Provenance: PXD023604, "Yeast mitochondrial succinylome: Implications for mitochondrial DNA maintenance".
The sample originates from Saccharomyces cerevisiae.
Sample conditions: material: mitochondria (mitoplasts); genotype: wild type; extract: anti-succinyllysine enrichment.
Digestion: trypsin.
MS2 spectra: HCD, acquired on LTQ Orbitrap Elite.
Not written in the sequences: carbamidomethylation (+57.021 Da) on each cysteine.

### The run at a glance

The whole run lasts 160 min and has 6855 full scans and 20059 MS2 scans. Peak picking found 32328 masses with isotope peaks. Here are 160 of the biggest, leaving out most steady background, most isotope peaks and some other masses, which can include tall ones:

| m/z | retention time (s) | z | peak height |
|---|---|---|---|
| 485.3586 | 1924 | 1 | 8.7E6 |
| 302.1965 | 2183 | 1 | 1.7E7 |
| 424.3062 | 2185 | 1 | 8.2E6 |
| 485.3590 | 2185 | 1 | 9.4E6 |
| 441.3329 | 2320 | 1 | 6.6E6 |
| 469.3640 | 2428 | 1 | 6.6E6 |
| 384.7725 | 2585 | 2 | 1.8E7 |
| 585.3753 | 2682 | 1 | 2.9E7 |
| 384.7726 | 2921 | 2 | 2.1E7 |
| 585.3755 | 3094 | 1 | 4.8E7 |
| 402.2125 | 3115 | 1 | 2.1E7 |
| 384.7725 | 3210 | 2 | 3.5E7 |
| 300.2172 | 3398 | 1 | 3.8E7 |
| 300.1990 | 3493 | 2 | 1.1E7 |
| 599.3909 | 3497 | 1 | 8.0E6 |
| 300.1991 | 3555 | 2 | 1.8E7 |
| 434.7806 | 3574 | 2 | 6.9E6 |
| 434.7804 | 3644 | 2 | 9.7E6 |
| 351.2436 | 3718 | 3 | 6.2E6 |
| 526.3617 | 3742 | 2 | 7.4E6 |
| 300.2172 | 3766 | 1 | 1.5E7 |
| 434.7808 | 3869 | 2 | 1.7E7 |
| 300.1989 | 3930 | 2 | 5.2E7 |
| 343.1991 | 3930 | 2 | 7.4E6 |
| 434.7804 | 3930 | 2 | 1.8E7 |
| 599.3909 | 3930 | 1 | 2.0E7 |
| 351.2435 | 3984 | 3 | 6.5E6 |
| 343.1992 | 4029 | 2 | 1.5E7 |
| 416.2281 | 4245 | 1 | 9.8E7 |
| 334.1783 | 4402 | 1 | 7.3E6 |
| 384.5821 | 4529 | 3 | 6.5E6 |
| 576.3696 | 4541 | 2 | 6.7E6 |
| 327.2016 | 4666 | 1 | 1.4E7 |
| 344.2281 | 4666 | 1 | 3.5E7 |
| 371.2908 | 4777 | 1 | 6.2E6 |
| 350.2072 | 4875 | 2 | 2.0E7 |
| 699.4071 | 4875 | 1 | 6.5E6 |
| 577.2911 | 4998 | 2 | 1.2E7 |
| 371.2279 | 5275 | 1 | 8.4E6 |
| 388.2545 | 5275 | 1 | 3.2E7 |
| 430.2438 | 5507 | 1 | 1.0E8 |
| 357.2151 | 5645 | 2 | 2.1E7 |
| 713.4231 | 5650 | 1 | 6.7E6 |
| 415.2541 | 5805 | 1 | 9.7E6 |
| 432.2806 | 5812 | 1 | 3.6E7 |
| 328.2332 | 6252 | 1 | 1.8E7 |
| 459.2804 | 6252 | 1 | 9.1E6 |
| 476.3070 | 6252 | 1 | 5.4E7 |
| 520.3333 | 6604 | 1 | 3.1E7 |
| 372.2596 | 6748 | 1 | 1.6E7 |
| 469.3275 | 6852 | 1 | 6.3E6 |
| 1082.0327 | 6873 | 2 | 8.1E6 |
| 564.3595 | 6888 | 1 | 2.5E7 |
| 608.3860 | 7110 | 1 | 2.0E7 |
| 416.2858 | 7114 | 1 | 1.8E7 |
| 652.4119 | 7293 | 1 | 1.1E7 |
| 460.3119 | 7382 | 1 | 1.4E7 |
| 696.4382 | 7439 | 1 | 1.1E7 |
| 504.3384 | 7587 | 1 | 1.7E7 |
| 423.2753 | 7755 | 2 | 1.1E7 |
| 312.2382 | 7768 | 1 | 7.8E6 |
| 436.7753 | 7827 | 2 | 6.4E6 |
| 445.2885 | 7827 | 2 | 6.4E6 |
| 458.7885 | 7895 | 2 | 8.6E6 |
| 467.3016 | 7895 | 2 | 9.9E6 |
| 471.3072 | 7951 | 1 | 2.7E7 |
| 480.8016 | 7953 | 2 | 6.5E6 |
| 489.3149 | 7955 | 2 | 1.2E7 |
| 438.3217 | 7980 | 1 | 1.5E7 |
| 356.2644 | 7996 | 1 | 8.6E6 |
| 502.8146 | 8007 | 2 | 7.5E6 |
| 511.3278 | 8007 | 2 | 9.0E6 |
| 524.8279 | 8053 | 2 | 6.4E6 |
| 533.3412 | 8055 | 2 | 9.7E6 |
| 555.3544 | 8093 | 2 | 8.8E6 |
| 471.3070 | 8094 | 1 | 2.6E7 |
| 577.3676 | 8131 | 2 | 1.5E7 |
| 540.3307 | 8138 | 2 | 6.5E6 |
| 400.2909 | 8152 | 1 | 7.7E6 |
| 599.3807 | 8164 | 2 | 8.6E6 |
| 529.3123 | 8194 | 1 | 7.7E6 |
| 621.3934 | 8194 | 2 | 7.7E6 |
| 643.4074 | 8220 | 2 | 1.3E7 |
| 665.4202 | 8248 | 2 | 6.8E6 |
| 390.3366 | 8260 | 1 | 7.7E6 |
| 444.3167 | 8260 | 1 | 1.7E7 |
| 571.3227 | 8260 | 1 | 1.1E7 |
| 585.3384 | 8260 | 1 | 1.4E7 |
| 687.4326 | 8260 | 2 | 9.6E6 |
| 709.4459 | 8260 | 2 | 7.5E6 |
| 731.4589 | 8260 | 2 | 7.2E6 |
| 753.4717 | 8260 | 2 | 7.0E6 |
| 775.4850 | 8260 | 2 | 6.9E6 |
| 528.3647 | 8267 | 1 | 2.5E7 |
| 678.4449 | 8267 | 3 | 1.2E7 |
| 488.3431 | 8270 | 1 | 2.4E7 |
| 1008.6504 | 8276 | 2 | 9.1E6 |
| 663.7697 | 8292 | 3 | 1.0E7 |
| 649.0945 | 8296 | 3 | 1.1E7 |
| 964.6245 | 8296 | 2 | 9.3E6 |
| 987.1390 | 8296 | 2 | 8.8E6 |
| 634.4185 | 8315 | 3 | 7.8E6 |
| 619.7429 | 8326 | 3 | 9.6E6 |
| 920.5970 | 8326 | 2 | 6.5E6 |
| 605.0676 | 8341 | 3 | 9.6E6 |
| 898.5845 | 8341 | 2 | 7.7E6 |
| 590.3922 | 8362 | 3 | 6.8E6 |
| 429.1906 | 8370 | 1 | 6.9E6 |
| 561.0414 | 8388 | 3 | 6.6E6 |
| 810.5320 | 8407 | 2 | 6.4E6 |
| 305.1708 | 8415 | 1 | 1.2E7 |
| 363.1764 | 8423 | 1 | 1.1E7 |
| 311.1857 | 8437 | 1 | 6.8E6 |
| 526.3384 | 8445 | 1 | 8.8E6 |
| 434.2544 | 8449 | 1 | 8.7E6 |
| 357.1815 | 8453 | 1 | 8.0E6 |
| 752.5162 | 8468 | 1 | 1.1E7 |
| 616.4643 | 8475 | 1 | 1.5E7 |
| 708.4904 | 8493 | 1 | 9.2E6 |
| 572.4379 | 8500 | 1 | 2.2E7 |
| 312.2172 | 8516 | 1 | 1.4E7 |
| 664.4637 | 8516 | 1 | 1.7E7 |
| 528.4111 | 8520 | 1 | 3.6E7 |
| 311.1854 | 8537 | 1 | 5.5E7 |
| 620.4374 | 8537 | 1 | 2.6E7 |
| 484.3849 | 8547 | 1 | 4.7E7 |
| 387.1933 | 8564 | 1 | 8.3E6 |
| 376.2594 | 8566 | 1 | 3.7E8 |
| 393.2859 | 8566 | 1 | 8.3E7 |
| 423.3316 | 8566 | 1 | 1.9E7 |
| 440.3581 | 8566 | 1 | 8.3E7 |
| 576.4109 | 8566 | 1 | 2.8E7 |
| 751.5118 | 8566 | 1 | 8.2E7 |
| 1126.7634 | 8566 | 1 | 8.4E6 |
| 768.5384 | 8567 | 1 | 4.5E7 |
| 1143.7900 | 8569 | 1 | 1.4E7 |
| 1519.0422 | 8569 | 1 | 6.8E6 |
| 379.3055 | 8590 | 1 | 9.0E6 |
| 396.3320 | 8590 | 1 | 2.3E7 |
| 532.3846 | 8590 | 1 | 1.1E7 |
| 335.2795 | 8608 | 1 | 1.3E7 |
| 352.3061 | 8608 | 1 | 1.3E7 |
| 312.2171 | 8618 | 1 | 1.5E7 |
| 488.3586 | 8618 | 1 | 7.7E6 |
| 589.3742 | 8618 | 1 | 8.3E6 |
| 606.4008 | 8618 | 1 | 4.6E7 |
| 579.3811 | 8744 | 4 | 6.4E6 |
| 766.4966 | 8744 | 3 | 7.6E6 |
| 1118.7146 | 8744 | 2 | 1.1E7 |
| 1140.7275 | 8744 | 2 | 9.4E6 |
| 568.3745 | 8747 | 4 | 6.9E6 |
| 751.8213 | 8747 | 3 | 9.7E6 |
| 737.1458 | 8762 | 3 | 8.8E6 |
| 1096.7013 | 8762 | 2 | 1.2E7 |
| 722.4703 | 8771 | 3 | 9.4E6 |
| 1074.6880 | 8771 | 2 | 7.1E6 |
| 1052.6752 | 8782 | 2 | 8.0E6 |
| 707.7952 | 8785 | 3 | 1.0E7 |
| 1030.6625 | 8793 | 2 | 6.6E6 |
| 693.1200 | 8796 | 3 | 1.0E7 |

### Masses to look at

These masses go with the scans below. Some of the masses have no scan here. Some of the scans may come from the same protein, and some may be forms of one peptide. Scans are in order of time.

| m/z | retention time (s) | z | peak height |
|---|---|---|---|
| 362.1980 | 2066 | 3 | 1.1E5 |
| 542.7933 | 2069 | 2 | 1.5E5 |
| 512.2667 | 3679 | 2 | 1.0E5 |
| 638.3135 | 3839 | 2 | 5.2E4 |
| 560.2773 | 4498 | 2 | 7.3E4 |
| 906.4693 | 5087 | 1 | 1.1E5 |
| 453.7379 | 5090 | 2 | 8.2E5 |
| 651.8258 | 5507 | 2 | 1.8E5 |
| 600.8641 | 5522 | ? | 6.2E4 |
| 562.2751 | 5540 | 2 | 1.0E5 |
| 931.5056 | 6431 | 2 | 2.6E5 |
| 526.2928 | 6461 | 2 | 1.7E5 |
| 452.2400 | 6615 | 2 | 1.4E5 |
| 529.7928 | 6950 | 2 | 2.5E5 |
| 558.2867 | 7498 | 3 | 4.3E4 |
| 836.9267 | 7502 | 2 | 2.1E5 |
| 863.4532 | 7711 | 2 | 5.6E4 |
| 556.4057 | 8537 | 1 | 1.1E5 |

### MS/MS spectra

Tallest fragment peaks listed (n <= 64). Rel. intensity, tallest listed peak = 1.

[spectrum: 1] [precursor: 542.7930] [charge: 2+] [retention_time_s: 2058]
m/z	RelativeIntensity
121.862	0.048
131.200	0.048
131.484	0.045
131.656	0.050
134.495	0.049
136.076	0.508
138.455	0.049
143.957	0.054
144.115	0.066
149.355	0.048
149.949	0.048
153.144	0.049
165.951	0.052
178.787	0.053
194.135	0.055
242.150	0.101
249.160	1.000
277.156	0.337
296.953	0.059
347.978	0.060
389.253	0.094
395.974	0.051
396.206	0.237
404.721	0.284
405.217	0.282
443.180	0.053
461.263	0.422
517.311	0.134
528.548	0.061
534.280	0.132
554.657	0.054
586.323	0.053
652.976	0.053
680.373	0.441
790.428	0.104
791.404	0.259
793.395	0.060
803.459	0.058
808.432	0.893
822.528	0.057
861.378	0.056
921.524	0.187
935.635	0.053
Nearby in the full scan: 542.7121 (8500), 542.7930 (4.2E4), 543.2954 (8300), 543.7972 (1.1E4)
ID: YLQYQNKK, 99%
Source protein: Superoxide dismutase [Mn], mitochondrial (SOD2, P00447)
Annotation:
ion	m/z
imm. Y	136.076
LQ internal	242.150
a2+	249.160
b2+	277.156
y3+	389.253
y6-NH3++	396.206
y6++	404.721
b3+	405.217
y7++	461.263
y4+	517.311
precursor-NH3++	534.280
y5+	680.373
y6-NH3+	791.404
y6+	808.432
y7+	921.524

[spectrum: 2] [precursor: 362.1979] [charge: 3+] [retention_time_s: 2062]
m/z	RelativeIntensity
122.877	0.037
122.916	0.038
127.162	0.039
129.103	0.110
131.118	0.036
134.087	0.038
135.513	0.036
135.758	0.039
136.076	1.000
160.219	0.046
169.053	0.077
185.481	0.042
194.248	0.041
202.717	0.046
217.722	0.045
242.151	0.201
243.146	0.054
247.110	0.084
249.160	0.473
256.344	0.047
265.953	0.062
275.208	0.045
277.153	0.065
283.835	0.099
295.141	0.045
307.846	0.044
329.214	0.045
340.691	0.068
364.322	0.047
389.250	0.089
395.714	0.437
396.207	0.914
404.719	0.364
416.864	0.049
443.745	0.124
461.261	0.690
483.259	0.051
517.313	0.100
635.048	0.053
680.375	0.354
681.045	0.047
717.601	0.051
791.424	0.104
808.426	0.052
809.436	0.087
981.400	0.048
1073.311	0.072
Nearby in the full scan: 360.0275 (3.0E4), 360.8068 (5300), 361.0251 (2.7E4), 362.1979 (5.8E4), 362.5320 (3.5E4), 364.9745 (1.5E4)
Same neutral mass as scan 1, in a different charge state and at about the same time. Recurring here: scan 1's b2+, y3+, y4+, y5+, y6+, y6++ and y7++.
ID: YLQYQNKK, 99%
Source protein: Superoxide dismutase [Mn], mitochondrial (SOD2, P00447)
Annotation:
ion	m/z
y1-H2O+	129.103
imm. Y	136.076
LQ internal	242.151
NK internal	243.146
a2+	249.160
y2+	275.208
b2+	277.153
y7+++	307.846
y5++	340.691
y3+	389.250
y6-NH3++	396.207
y6++	404.719
y7++	461.261
y4+	517.313
y5+	680.375
y6+	808.426

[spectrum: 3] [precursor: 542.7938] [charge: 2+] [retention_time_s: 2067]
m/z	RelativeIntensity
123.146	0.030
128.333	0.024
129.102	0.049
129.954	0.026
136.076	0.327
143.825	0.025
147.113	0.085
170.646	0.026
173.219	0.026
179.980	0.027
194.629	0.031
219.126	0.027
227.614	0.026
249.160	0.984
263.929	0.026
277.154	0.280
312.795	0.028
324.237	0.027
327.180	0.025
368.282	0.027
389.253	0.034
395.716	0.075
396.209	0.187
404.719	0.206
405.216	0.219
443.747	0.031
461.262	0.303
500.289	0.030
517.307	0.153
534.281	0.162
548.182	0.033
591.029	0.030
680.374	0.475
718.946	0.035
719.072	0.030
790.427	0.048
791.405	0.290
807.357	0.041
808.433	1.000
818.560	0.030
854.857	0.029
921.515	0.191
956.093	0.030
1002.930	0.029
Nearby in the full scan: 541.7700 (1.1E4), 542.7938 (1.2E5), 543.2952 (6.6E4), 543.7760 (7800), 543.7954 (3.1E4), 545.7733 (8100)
Same neutral mass as scan 2, at another charge and at about the same time. Shared peaks include that scan's b2+, y3+, y4+, y5+, y6+, y6++ and y7++.
ID: YLQYQNKK, 99%
Source protein: Superoxide dismutase [Mn], mitochondrial (SOD2, P00447)
Annotation:
ion	m/z
y1-H2O+	129.102
imm. Y	136.076
y1+	147.113
a2+	249.160
b2+	277.154
y3+	389.253
y6-NH3++	396.209
y6++	404.719
b3+	405.216
y7++	461.262
y4+	517.307
precursor-NH3++	534.281
y5+	680.374
y6-NH3+	791.405
y6+	808.433
y7+	921.515

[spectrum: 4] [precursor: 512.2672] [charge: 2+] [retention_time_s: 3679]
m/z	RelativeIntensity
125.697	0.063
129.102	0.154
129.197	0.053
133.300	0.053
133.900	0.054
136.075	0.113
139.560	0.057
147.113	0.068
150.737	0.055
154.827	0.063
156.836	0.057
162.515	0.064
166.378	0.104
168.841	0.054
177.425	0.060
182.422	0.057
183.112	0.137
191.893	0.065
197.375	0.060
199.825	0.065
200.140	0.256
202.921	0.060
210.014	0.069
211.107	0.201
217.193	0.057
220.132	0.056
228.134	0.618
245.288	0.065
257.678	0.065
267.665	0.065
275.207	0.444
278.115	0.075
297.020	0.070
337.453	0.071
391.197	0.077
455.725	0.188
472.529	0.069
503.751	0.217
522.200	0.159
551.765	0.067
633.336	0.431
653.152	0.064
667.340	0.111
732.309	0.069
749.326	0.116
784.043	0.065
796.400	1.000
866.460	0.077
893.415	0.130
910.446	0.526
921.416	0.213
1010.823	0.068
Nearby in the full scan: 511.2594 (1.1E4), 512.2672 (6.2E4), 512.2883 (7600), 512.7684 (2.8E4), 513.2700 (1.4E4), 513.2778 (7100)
ID: LNYGWDKK, 98%
Source protein: Mitochondrial import receptor subunit TOM40 (TOM40, P23644)
Annotation:
ion	m/z
y1-H2O+	129.102
imm. Y	136.075
y1+	147.113
a2+	200.140
b2-NH3+	211.107
b2+	228.134
y2+	275.207
NY internal	278.115
b3+	391.197
y7++	455.725
precursor-NH3++	503.751
YGWD internal	522.200
y5+	633.336
b6+	749.326
y6+	796.400
y7-NH3+	893.415
y7+	910.446

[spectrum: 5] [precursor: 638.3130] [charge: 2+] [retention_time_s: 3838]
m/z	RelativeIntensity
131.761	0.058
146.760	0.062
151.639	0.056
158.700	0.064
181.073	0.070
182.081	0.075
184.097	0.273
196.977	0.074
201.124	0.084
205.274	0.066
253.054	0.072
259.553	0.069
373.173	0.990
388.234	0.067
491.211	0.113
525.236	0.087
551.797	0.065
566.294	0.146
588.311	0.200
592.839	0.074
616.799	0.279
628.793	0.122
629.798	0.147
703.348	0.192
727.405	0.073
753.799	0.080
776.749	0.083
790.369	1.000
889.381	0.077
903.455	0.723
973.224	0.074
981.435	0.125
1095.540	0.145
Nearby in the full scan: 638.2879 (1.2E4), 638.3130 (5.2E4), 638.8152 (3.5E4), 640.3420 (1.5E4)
ID: SGK(+100.02)ISDAEVNR, 99%
Source protein: Mitochondrial-processing peptidase subunit beta (MAS1, P10507)
Annotation:
ion	m/z
IS internal	201.124
b3+	373.173
y3+	388.234
y9++	566.294
y5+	588.311
precursor-NH3++	629.798
y6+	703.348
y7+	790.369
y8+	903.455

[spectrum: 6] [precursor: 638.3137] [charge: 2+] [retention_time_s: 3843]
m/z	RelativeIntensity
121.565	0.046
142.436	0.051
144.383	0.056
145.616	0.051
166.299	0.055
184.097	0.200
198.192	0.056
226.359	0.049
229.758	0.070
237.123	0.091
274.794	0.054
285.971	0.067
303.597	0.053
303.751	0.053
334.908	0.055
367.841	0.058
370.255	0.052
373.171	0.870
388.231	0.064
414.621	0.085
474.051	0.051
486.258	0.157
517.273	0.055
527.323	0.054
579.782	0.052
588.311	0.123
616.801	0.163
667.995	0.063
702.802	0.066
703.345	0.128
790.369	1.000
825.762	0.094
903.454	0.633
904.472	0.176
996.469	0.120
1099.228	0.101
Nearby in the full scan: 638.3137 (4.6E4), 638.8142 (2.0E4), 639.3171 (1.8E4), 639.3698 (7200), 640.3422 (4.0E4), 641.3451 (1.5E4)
Same precursor as scan 5 and at about the same time. Recurring here: scan 5's b3+, y3+, y5+, y6+, y7+ and y8+.
ID: SGK(+100.02)ISDAEVNR, 99%
Source protein: Mitochondrial-processing peptidase subunit beta (MAS1, P10507)
Annotation:
ion	m/z
b3+	373.171
y3+	388.231
b4+	486.258
y4+	517.273
y5+	588.311
y6+	703.345
y7+	790.369
y8+	903.454

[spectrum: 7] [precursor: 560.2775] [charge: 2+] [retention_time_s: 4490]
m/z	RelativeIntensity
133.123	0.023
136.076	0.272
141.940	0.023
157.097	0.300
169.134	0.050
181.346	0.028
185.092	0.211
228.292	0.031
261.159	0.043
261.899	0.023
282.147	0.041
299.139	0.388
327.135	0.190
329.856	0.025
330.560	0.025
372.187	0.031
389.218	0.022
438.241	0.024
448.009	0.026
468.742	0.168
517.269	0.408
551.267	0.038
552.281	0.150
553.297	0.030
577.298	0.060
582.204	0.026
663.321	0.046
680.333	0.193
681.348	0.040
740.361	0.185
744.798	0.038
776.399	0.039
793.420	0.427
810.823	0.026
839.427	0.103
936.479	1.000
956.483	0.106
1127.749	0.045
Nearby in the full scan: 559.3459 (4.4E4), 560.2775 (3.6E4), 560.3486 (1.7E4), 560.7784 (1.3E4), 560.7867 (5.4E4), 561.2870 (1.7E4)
ID: YYLQYQNK, 99%
Source protein: Superoxide dismutase [Mn], mitochondrial (SOD2, P00447)
Annotation:
ion	m/z
imm. Y	136.076
y2+	261.159
a2+	299.139
b2+	327.135
y3-NH3+	372.187
y3+	389.218
precursor-H2O++	551.267
y4+	552.281
y5-NH3+	663.321
y5+	680.333
y6-NH3+	776.399
y6+	793.420
y7+	956.483

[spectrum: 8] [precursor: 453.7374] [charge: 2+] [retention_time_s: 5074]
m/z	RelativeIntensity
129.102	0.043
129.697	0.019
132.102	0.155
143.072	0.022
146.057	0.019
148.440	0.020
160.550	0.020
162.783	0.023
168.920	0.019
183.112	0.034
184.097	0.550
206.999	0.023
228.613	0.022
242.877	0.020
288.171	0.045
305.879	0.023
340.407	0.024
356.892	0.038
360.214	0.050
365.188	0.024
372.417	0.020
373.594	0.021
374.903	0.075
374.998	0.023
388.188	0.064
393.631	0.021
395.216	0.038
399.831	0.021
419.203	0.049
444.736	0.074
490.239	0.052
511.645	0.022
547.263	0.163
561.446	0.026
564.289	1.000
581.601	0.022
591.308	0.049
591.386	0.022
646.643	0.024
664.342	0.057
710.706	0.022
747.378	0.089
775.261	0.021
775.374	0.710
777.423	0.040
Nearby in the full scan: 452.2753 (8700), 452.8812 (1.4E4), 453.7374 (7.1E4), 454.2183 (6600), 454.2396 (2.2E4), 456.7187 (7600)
ID: RFDAGK(+100.02)I, 95%
Source protein: Superoxide dismutase [Mn], mitochondrial (SOD2, P00447)
Annotation:
ion	m/z
y1+	132.102
y2+	360.214
b6++	388.188
b3+	419.203
precursor-H2O++	444.736
b4+	490.239
b5+	547.263
a6+	747.378
b6+	775.374

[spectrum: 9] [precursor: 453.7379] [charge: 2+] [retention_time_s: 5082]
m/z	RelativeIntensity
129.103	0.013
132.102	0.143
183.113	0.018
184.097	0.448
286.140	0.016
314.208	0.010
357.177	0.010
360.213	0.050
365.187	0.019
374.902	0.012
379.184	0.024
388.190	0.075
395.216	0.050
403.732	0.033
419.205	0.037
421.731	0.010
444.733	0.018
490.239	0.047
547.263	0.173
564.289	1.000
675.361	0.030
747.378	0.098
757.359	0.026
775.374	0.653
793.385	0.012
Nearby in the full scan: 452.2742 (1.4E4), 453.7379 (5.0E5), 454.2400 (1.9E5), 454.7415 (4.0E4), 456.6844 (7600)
The same precursor as scan 8 and at about the same time. The peaks in common include that scan's b3+, b4+, b5+, b6+, b6++, y1+ and y2+.
ID: RFDAGK(+100.02)I, 98%
Source protein: Superoxide dismutase [Mn], mitochondrial (SOD2, P00447)
Annotation:
ion	m/z
y1+	132.102
GK(+100.02) internal	286.140
AGK(+100.02) internal	357.177
y2+	360.213
b6-H2O++	379.184
b6++	388.190
b3+	419.205
precursor-H2O++	444.733
b4+	490.239
b5+	547.263
a6+	747.378
b6-H2O+	757.359
b6+	775.374

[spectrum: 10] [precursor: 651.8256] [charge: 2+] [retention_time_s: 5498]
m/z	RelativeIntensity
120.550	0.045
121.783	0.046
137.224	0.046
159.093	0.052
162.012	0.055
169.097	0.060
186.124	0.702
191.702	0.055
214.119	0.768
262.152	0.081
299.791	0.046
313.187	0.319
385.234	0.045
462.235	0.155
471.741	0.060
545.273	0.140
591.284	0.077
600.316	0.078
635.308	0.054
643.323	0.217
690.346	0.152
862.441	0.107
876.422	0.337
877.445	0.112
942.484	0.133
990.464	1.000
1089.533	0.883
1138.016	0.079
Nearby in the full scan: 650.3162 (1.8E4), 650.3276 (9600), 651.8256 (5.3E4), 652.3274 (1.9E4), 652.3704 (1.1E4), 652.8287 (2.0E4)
ID: NVVNWK(+100.02)EASR, 90%
Source protein: Superoxide dismutase [Mn], mitochondrial (SOD2, P00447)
Annotation:
ion	m/z
imm. W	159.093
a2+	186.124
b2+	214.119
y2+	262.152
b3+	313.187
y4+	462.235
y8++	545.273
y5+	690.346
y6+	876.422
y7+	990.464
y8+	1089.533

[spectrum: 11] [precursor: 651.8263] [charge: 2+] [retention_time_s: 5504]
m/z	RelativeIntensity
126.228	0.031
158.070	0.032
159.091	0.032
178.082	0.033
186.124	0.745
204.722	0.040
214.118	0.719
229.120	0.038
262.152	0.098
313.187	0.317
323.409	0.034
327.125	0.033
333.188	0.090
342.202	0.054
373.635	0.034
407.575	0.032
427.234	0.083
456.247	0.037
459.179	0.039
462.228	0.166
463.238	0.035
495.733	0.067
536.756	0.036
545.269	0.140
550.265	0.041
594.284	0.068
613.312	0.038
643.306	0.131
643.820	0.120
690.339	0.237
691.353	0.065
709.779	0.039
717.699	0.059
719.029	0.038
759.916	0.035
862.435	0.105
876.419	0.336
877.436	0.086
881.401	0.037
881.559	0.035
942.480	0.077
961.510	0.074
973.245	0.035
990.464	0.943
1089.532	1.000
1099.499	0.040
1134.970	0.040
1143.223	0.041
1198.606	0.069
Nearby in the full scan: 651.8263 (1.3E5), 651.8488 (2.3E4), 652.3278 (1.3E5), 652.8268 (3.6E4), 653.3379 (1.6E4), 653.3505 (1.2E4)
The same precursor as scan 10 and at about the same time. Shared peaks include scan 10's b3+, y2+, y4+, y5+, y6+, y7+, y8+ and y8++.
ID: NVVNWK(+100.02)EASR, 90%
Source protein: Superoxide dismutase [Mn], mitochondrial (SOD2, P00447)
Annotation:
ion	m/z
imm. W	159.091
a2+	186.124
b2+	214.118
y2+	262.152
b3+	313.187
y3+	333.188
b4+	427.234
y4+	462.228
y7++	495.733
y8-NH3++	536.756
y8++	545.269
b5+	613.312
precursor-NH3++	643.306
y5+	690.339
y6+	876.419
y7+	990.464
y8+	1089.532

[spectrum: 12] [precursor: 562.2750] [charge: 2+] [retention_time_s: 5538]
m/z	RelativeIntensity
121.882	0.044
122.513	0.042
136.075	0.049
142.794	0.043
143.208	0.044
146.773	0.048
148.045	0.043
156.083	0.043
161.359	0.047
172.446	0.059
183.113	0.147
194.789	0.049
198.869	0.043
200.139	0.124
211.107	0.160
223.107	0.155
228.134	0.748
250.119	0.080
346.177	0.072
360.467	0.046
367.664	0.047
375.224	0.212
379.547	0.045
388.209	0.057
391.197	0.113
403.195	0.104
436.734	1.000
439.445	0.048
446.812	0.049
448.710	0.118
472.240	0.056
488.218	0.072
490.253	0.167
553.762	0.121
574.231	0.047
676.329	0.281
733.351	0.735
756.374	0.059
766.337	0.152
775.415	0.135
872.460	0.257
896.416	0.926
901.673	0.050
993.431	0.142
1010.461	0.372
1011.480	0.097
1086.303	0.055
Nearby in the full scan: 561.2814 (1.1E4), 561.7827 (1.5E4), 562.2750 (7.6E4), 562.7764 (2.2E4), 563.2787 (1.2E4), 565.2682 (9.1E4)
Against scan 4, this peptide measures about 100.02 Da heavier. Recurring here: that scan's b2+ and b3+. Moved by the same mass: scan 4's y2+ to 375.224, y5+ to 733.351, y6+ to 896.416, y7+ to 1010.461.
ID: LNYGWDKK(+100.02), 85% or LNYGWDK(+100.02)K, 15%
Same sequence; the site is what is uncertain.
Source protein: Mitochondrial import receptor subunit TOM40 (TOM40, P23644)
Annotation under the best match:
ion	m/z
imm. Y	136.075
a2+	200.139
b2-NH3+	211.107
b2+	228.134
y2+	375.224
b3+	391.197
y6++	448.710
y3-H2O+	472.240
y3+	490.253
precursor-NH3++	553.762
y4+	676.329
y5+	733.351
y6+	896.416
y7-NH3+	993.431
y7+	1010.461

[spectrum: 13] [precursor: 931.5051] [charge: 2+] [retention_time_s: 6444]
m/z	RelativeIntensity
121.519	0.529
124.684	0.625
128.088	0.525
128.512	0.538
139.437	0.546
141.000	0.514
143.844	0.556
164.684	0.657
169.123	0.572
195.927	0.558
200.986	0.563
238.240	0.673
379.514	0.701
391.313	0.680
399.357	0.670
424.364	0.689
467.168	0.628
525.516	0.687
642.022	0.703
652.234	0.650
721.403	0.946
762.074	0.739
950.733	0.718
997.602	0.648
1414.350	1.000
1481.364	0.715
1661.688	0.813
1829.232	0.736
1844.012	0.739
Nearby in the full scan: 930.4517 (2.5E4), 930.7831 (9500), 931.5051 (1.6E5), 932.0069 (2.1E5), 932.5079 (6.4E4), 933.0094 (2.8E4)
ID: unidentified

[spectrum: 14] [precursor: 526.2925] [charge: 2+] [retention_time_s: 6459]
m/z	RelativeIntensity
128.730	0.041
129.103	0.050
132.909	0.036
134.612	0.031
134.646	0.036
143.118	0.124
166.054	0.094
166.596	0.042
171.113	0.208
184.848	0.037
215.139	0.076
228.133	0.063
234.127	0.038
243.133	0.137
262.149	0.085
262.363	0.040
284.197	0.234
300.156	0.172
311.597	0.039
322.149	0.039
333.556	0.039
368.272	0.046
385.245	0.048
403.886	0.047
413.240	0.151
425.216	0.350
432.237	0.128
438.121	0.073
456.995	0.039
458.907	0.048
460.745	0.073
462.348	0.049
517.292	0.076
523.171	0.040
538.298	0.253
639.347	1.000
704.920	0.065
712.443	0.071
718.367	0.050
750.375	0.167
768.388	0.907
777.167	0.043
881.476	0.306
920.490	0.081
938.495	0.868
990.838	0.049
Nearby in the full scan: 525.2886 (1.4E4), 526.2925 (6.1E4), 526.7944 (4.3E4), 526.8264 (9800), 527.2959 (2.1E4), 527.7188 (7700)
ID: LGLETLYSR, 99%
Source protein: Mitochondrial import receptor subunit TOM40 (TOM40, P23644)
Annotation:
ion	m/z
a2+	143.118
b2+	171.113
TL internal	215.139
LE internal	243.133
y2+	262.149
b3+	284.197
GLE internal	300.156
a4+	385.245
b4+	413.240
y3+	425.216
y7-H2O++	432.237
y8-H2O++	460.745
precursor-H2O++	517.292
y4+	538.298
y5+	639.347
y6-H2O+	750.375
y6+	768.388
y7+	881.476
y8-H2O+	920.490
y8+	938.495

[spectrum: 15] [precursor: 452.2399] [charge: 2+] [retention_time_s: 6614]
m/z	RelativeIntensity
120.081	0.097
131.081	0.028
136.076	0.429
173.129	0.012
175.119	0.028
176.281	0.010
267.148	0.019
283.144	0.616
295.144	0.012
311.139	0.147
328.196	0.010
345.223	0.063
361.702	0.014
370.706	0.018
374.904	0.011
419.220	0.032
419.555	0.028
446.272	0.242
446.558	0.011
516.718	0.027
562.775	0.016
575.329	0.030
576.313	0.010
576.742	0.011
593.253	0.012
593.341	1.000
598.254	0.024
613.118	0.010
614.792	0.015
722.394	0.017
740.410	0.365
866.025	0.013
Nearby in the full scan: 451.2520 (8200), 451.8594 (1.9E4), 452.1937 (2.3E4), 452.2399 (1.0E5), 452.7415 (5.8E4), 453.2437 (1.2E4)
ID: YFFTGLR, 99%
Source protein: Mitochondrial import receptor subunit TOM40 (TOM40, P23644)
Annotation:
ion	m/z
imm. F	120.081
imm. Y	136.076
y1+	175.119
FF-CO internal	267.148
a2+	283.144
FF internal	295.144
b2+	311.139
y3-NH3+	328.196
y3+	345.223
y6-H2O++	361.702
y6++	370.706
y4+	446.272
y5-H2O+	575.329
y5-NH3+	576.313
y5+	593.341
y6-H2O+	722.394
y6+	740.410

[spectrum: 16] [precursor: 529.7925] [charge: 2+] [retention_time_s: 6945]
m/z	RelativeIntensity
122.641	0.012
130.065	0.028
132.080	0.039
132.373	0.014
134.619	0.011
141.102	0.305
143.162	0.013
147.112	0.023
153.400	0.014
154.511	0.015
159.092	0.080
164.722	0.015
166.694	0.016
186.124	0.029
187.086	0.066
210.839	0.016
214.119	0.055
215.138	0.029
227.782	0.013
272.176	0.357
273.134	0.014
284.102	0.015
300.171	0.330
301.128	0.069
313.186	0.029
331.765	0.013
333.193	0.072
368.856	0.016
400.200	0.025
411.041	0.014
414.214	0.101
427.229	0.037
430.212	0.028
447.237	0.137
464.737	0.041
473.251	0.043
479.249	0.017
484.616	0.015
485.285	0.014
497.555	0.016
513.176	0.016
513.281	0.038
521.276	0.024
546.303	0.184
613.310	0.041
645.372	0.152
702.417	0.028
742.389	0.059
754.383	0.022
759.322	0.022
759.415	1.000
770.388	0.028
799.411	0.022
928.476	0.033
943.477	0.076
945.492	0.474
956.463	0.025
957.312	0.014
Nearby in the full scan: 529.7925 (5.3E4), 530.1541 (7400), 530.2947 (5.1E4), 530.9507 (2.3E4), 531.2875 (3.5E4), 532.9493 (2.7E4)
ID: IWNVVNWK, 99%
Source protein: Superoxide dismutase [Mn], mitochondrial (SOD2, P00447)
Annotation:
ion	m/z
y1+	147.112
imm. W	159.092
NV-CO internal	186.124
NV internal	214.119
a2+	272.176
WN-CO internal	273.134
b2+	300.171
WN internal	301.128
NVV internal	313.186
y2+	333.193
WNV internal	400.200
b3+	414.214
NVVN internal	427.229
y3-NH3+	430.212
y3+	447.237
y7-NH3++	464.737
y7++	473.251
a4+	485.285
b4+	513.281
precursor-NH3++	521.276
y4+	546.303
y5+	645.372
y6-NH3+	742.389
y6+	759.415
y7-NH3+	928.476
y7+	945.492

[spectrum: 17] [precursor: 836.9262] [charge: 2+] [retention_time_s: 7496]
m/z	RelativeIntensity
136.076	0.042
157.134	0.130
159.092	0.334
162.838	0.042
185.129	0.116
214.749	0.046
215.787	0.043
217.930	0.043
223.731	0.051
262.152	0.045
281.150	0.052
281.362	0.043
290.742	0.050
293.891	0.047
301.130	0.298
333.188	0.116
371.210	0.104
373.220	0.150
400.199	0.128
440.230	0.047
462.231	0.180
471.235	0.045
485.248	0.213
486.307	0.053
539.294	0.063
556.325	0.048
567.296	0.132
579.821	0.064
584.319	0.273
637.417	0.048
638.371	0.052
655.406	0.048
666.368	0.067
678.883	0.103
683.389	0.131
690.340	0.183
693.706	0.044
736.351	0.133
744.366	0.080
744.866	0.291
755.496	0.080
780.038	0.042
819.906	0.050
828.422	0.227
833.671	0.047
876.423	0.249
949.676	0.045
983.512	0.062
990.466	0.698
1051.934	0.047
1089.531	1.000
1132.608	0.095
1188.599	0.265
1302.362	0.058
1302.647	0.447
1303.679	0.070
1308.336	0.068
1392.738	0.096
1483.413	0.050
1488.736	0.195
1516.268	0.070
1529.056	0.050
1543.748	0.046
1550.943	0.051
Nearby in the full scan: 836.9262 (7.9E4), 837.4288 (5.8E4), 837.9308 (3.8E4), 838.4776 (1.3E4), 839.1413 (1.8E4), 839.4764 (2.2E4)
Relative to scan 11, the neutral mass is about 370.20 Da heavier. The peaks in common include that scan's y2+, y3+, y4+, y5+, y6+, y7+ and y8+. Moved by the same mass: scan 11's b2+ to 584.319 (b5+ here), b3+ to 683.389 (b6+ here), b5+ to 983.512 (b8+ here).
ID: AIWNVVNWK(+100.02)EASR, 99%
Source protein: Superoxide dismutase [Mn], mitochondrial (SOD2, P00447)
Annotation:
ion	m/z
a2+	157.134
imm. W	159.092
b2+	185.129
y2+	262.152
WN internal	301.130
y3+	333.188
b3+	371.210
WNV internal	400.199
y4+	462.231
b4+	485.248
a5+	556.325
b5-NH3+	567.296
b5+	584.319
b6-NH3+	666.368
b6+	683.389
y5+	690.340
y11-NH3++	736.351
y11++	744.866
y6+	876.423
b8+	983.512
y7+	990.466
y8+	1089.531
y9+	1188.599
y10+	1302.647
y11+	1488.736

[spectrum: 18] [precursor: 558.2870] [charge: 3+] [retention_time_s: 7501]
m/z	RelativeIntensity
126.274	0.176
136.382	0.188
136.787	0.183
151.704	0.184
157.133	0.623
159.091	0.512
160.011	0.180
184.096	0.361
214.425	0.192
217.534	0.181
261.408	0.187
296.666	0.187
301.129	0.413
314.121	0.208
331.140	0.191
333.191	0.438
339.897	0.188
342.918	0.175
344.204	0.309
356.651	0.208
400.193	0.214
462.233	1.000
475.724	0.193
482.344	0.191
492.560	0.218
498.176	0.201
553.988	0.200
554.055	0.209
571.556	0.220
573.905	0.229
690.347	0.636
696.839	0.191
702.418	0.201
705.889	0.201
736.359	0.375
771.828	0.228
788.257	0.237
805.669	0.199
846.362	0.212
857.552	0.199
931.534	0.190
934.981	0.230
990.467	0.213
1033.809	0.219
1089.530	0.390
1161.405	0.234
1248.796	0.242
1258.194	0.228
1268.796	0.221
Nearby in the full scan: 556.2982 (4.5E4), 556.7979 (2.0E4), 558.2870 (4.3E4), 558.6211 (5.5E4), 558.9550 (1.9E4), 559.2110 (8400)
The same neutral mass as scan 17, at another charge and at about the same time. Recurring here: that scan's y3+, y4+, y5+, y7+ and y8+.
ID: AIWNVVNWK(+100.02)EASR, 90%
Source protein: Superoxide dismutase [Mn], mitochondrial (SOD2, P00447)
Annotation:
ion	m/z
a2+	157.133
imm. W	159.091
y3+	333.191
y4+	462.233
y5+	690.347
y11-NH3++	736.359
y7+	990.467
y8+	1089.530

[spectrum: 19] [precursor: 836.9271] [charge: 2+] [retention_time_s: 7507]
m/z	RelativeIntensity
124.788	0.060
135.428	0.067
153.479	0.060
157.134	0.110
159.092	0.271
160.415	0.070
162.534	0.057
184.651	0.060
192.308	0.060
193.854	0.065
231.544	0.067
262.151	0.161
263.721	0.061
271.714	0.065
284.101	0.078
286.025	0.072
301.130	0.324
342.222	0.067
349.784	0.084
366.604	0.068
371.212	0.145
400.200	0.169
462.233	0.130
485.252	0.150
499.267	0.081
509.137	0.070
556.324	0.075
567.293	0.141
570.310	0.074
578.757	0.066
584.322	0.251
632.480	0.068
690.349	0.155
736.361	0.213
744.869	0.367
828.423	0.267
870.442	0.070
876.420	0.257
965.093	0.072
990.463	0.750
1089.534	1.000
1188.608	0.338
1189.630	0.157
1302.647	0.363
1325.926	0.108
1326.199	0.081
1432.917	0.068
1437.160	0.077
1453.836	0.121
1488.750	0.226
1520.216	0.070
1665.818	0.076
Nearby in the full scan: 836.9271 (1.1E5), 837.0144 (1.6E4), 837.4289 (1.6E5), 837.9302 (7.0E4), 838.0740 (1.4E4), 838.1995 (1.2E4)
Same neutral mass as scan 18, at another charge and at about the same time. Shared peaks include that scan's y4+, y5+, y7+ and y8+.
ID: AIWNVVNWK(+100.02)EASR, 99%
Source protein: Superoxide dismutase [Mn], mitochondrial (SOD2, P00447)
Annotation:
ion	m/z
a2+	157.134
imm. W	159.092
y2+	262.151
WN internal	301.130
b3+	371.212
WNV internal	400.200
y4+	462.233
b4+	485.252
WNVV internal	499.267
a5+	556.324
b5-NH3+	567.293
b5+	584.322
y5+	690.349
y11-NH3++	736.361
y11++	744.869
precursor-NH3++	828.423
y6+	876.420
y7+	990.463
y8+	1089.534
y9+	1188.608
y10+	1302.647
y11+	1488.750

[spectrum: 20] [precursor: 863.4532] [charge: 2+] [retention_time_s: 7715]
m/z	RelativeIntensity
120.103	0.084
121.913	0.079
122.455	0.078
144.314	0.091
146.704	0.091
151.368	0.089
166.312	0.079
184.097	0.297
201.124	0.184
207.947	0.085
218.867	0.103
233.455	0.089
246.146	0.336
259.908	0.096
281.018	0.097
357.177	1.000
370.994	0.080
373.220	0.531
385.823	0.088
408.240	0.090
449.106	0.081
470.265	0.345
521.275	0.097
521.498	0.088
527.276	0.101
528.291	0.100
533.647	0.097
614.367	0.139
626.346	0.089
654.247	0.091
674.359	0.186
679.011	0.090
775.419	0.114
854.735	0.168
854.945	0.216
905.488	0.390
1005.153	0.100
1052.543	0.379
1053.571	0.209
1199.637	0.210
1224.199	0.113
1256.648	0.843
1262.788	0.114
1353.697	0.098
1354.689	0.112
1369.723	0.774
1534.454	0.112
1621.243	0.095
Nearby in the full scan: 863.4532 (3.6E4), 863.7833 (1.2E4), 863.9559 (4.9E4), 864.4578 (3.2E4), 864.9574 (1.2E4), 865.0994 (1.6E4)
ID: unidentified

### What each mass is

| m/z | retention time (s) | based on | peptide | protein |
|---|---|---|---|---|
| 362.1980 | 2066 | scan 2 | YLQYQNKK | SOD2 |
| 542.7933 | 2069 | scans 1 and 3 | YLQYQNKK | SOD2 |
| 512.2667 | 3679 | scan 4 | LNYGWDKK | TOM40 |
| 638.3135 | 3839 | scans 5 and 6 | SGK(+100.02)ISDAEVNR | MAS1 |
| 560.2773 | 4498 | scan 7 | YYLQYQNK | SOD2 |
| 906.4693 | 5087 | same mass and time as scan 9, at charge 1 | RFDAGK(+100.02)I | SOD2 |
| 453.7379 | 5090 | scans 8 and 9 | RFDAGK(+100.02)I | SOD2 |
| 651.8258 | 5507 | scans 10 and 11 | NVVNWK(+100.02)EASR | SOD2 |
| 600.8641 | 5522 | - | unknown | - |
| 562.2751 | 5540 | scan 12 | LNYGWDKK(+100.02) (site uncertain) | TOM40 |
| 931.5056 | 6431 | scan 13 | unknown | - |
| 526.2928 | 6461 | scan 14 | LGLETLYSR | TOM40 |
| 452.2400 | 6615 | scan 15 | YFFTGLR | TOM40 |
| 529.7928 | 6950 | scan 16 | IWNVVNWK | SOD2 |
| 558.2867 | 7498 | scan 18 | AIWNVVNWK(+100.02)EASR | SOD2 |
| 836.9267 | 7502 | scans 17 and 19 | AIWNVVNWK(+100.02)EASR | SOD2 |
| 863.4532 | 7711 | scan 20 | unknown | - |
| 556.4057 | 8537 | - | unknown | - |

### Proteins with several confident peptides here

- Scans 1, 2, 3, 7, 8, 9, 10, 11, 16, 17, 18 and 19: 6 peptides of Superoxide dismutase [Mn], mitochondrial (SOD2, P00447). These scans cover residues 200-208 and 214-233 of its 233 residues.
- Scans 4, 12, 14 and 15: 3 peptides of Mitochondrial import receptor subunit TOM40 (TOM40, P23644). These scans cover residues 79-85, 141-148 and 211-219 of its 387 residues.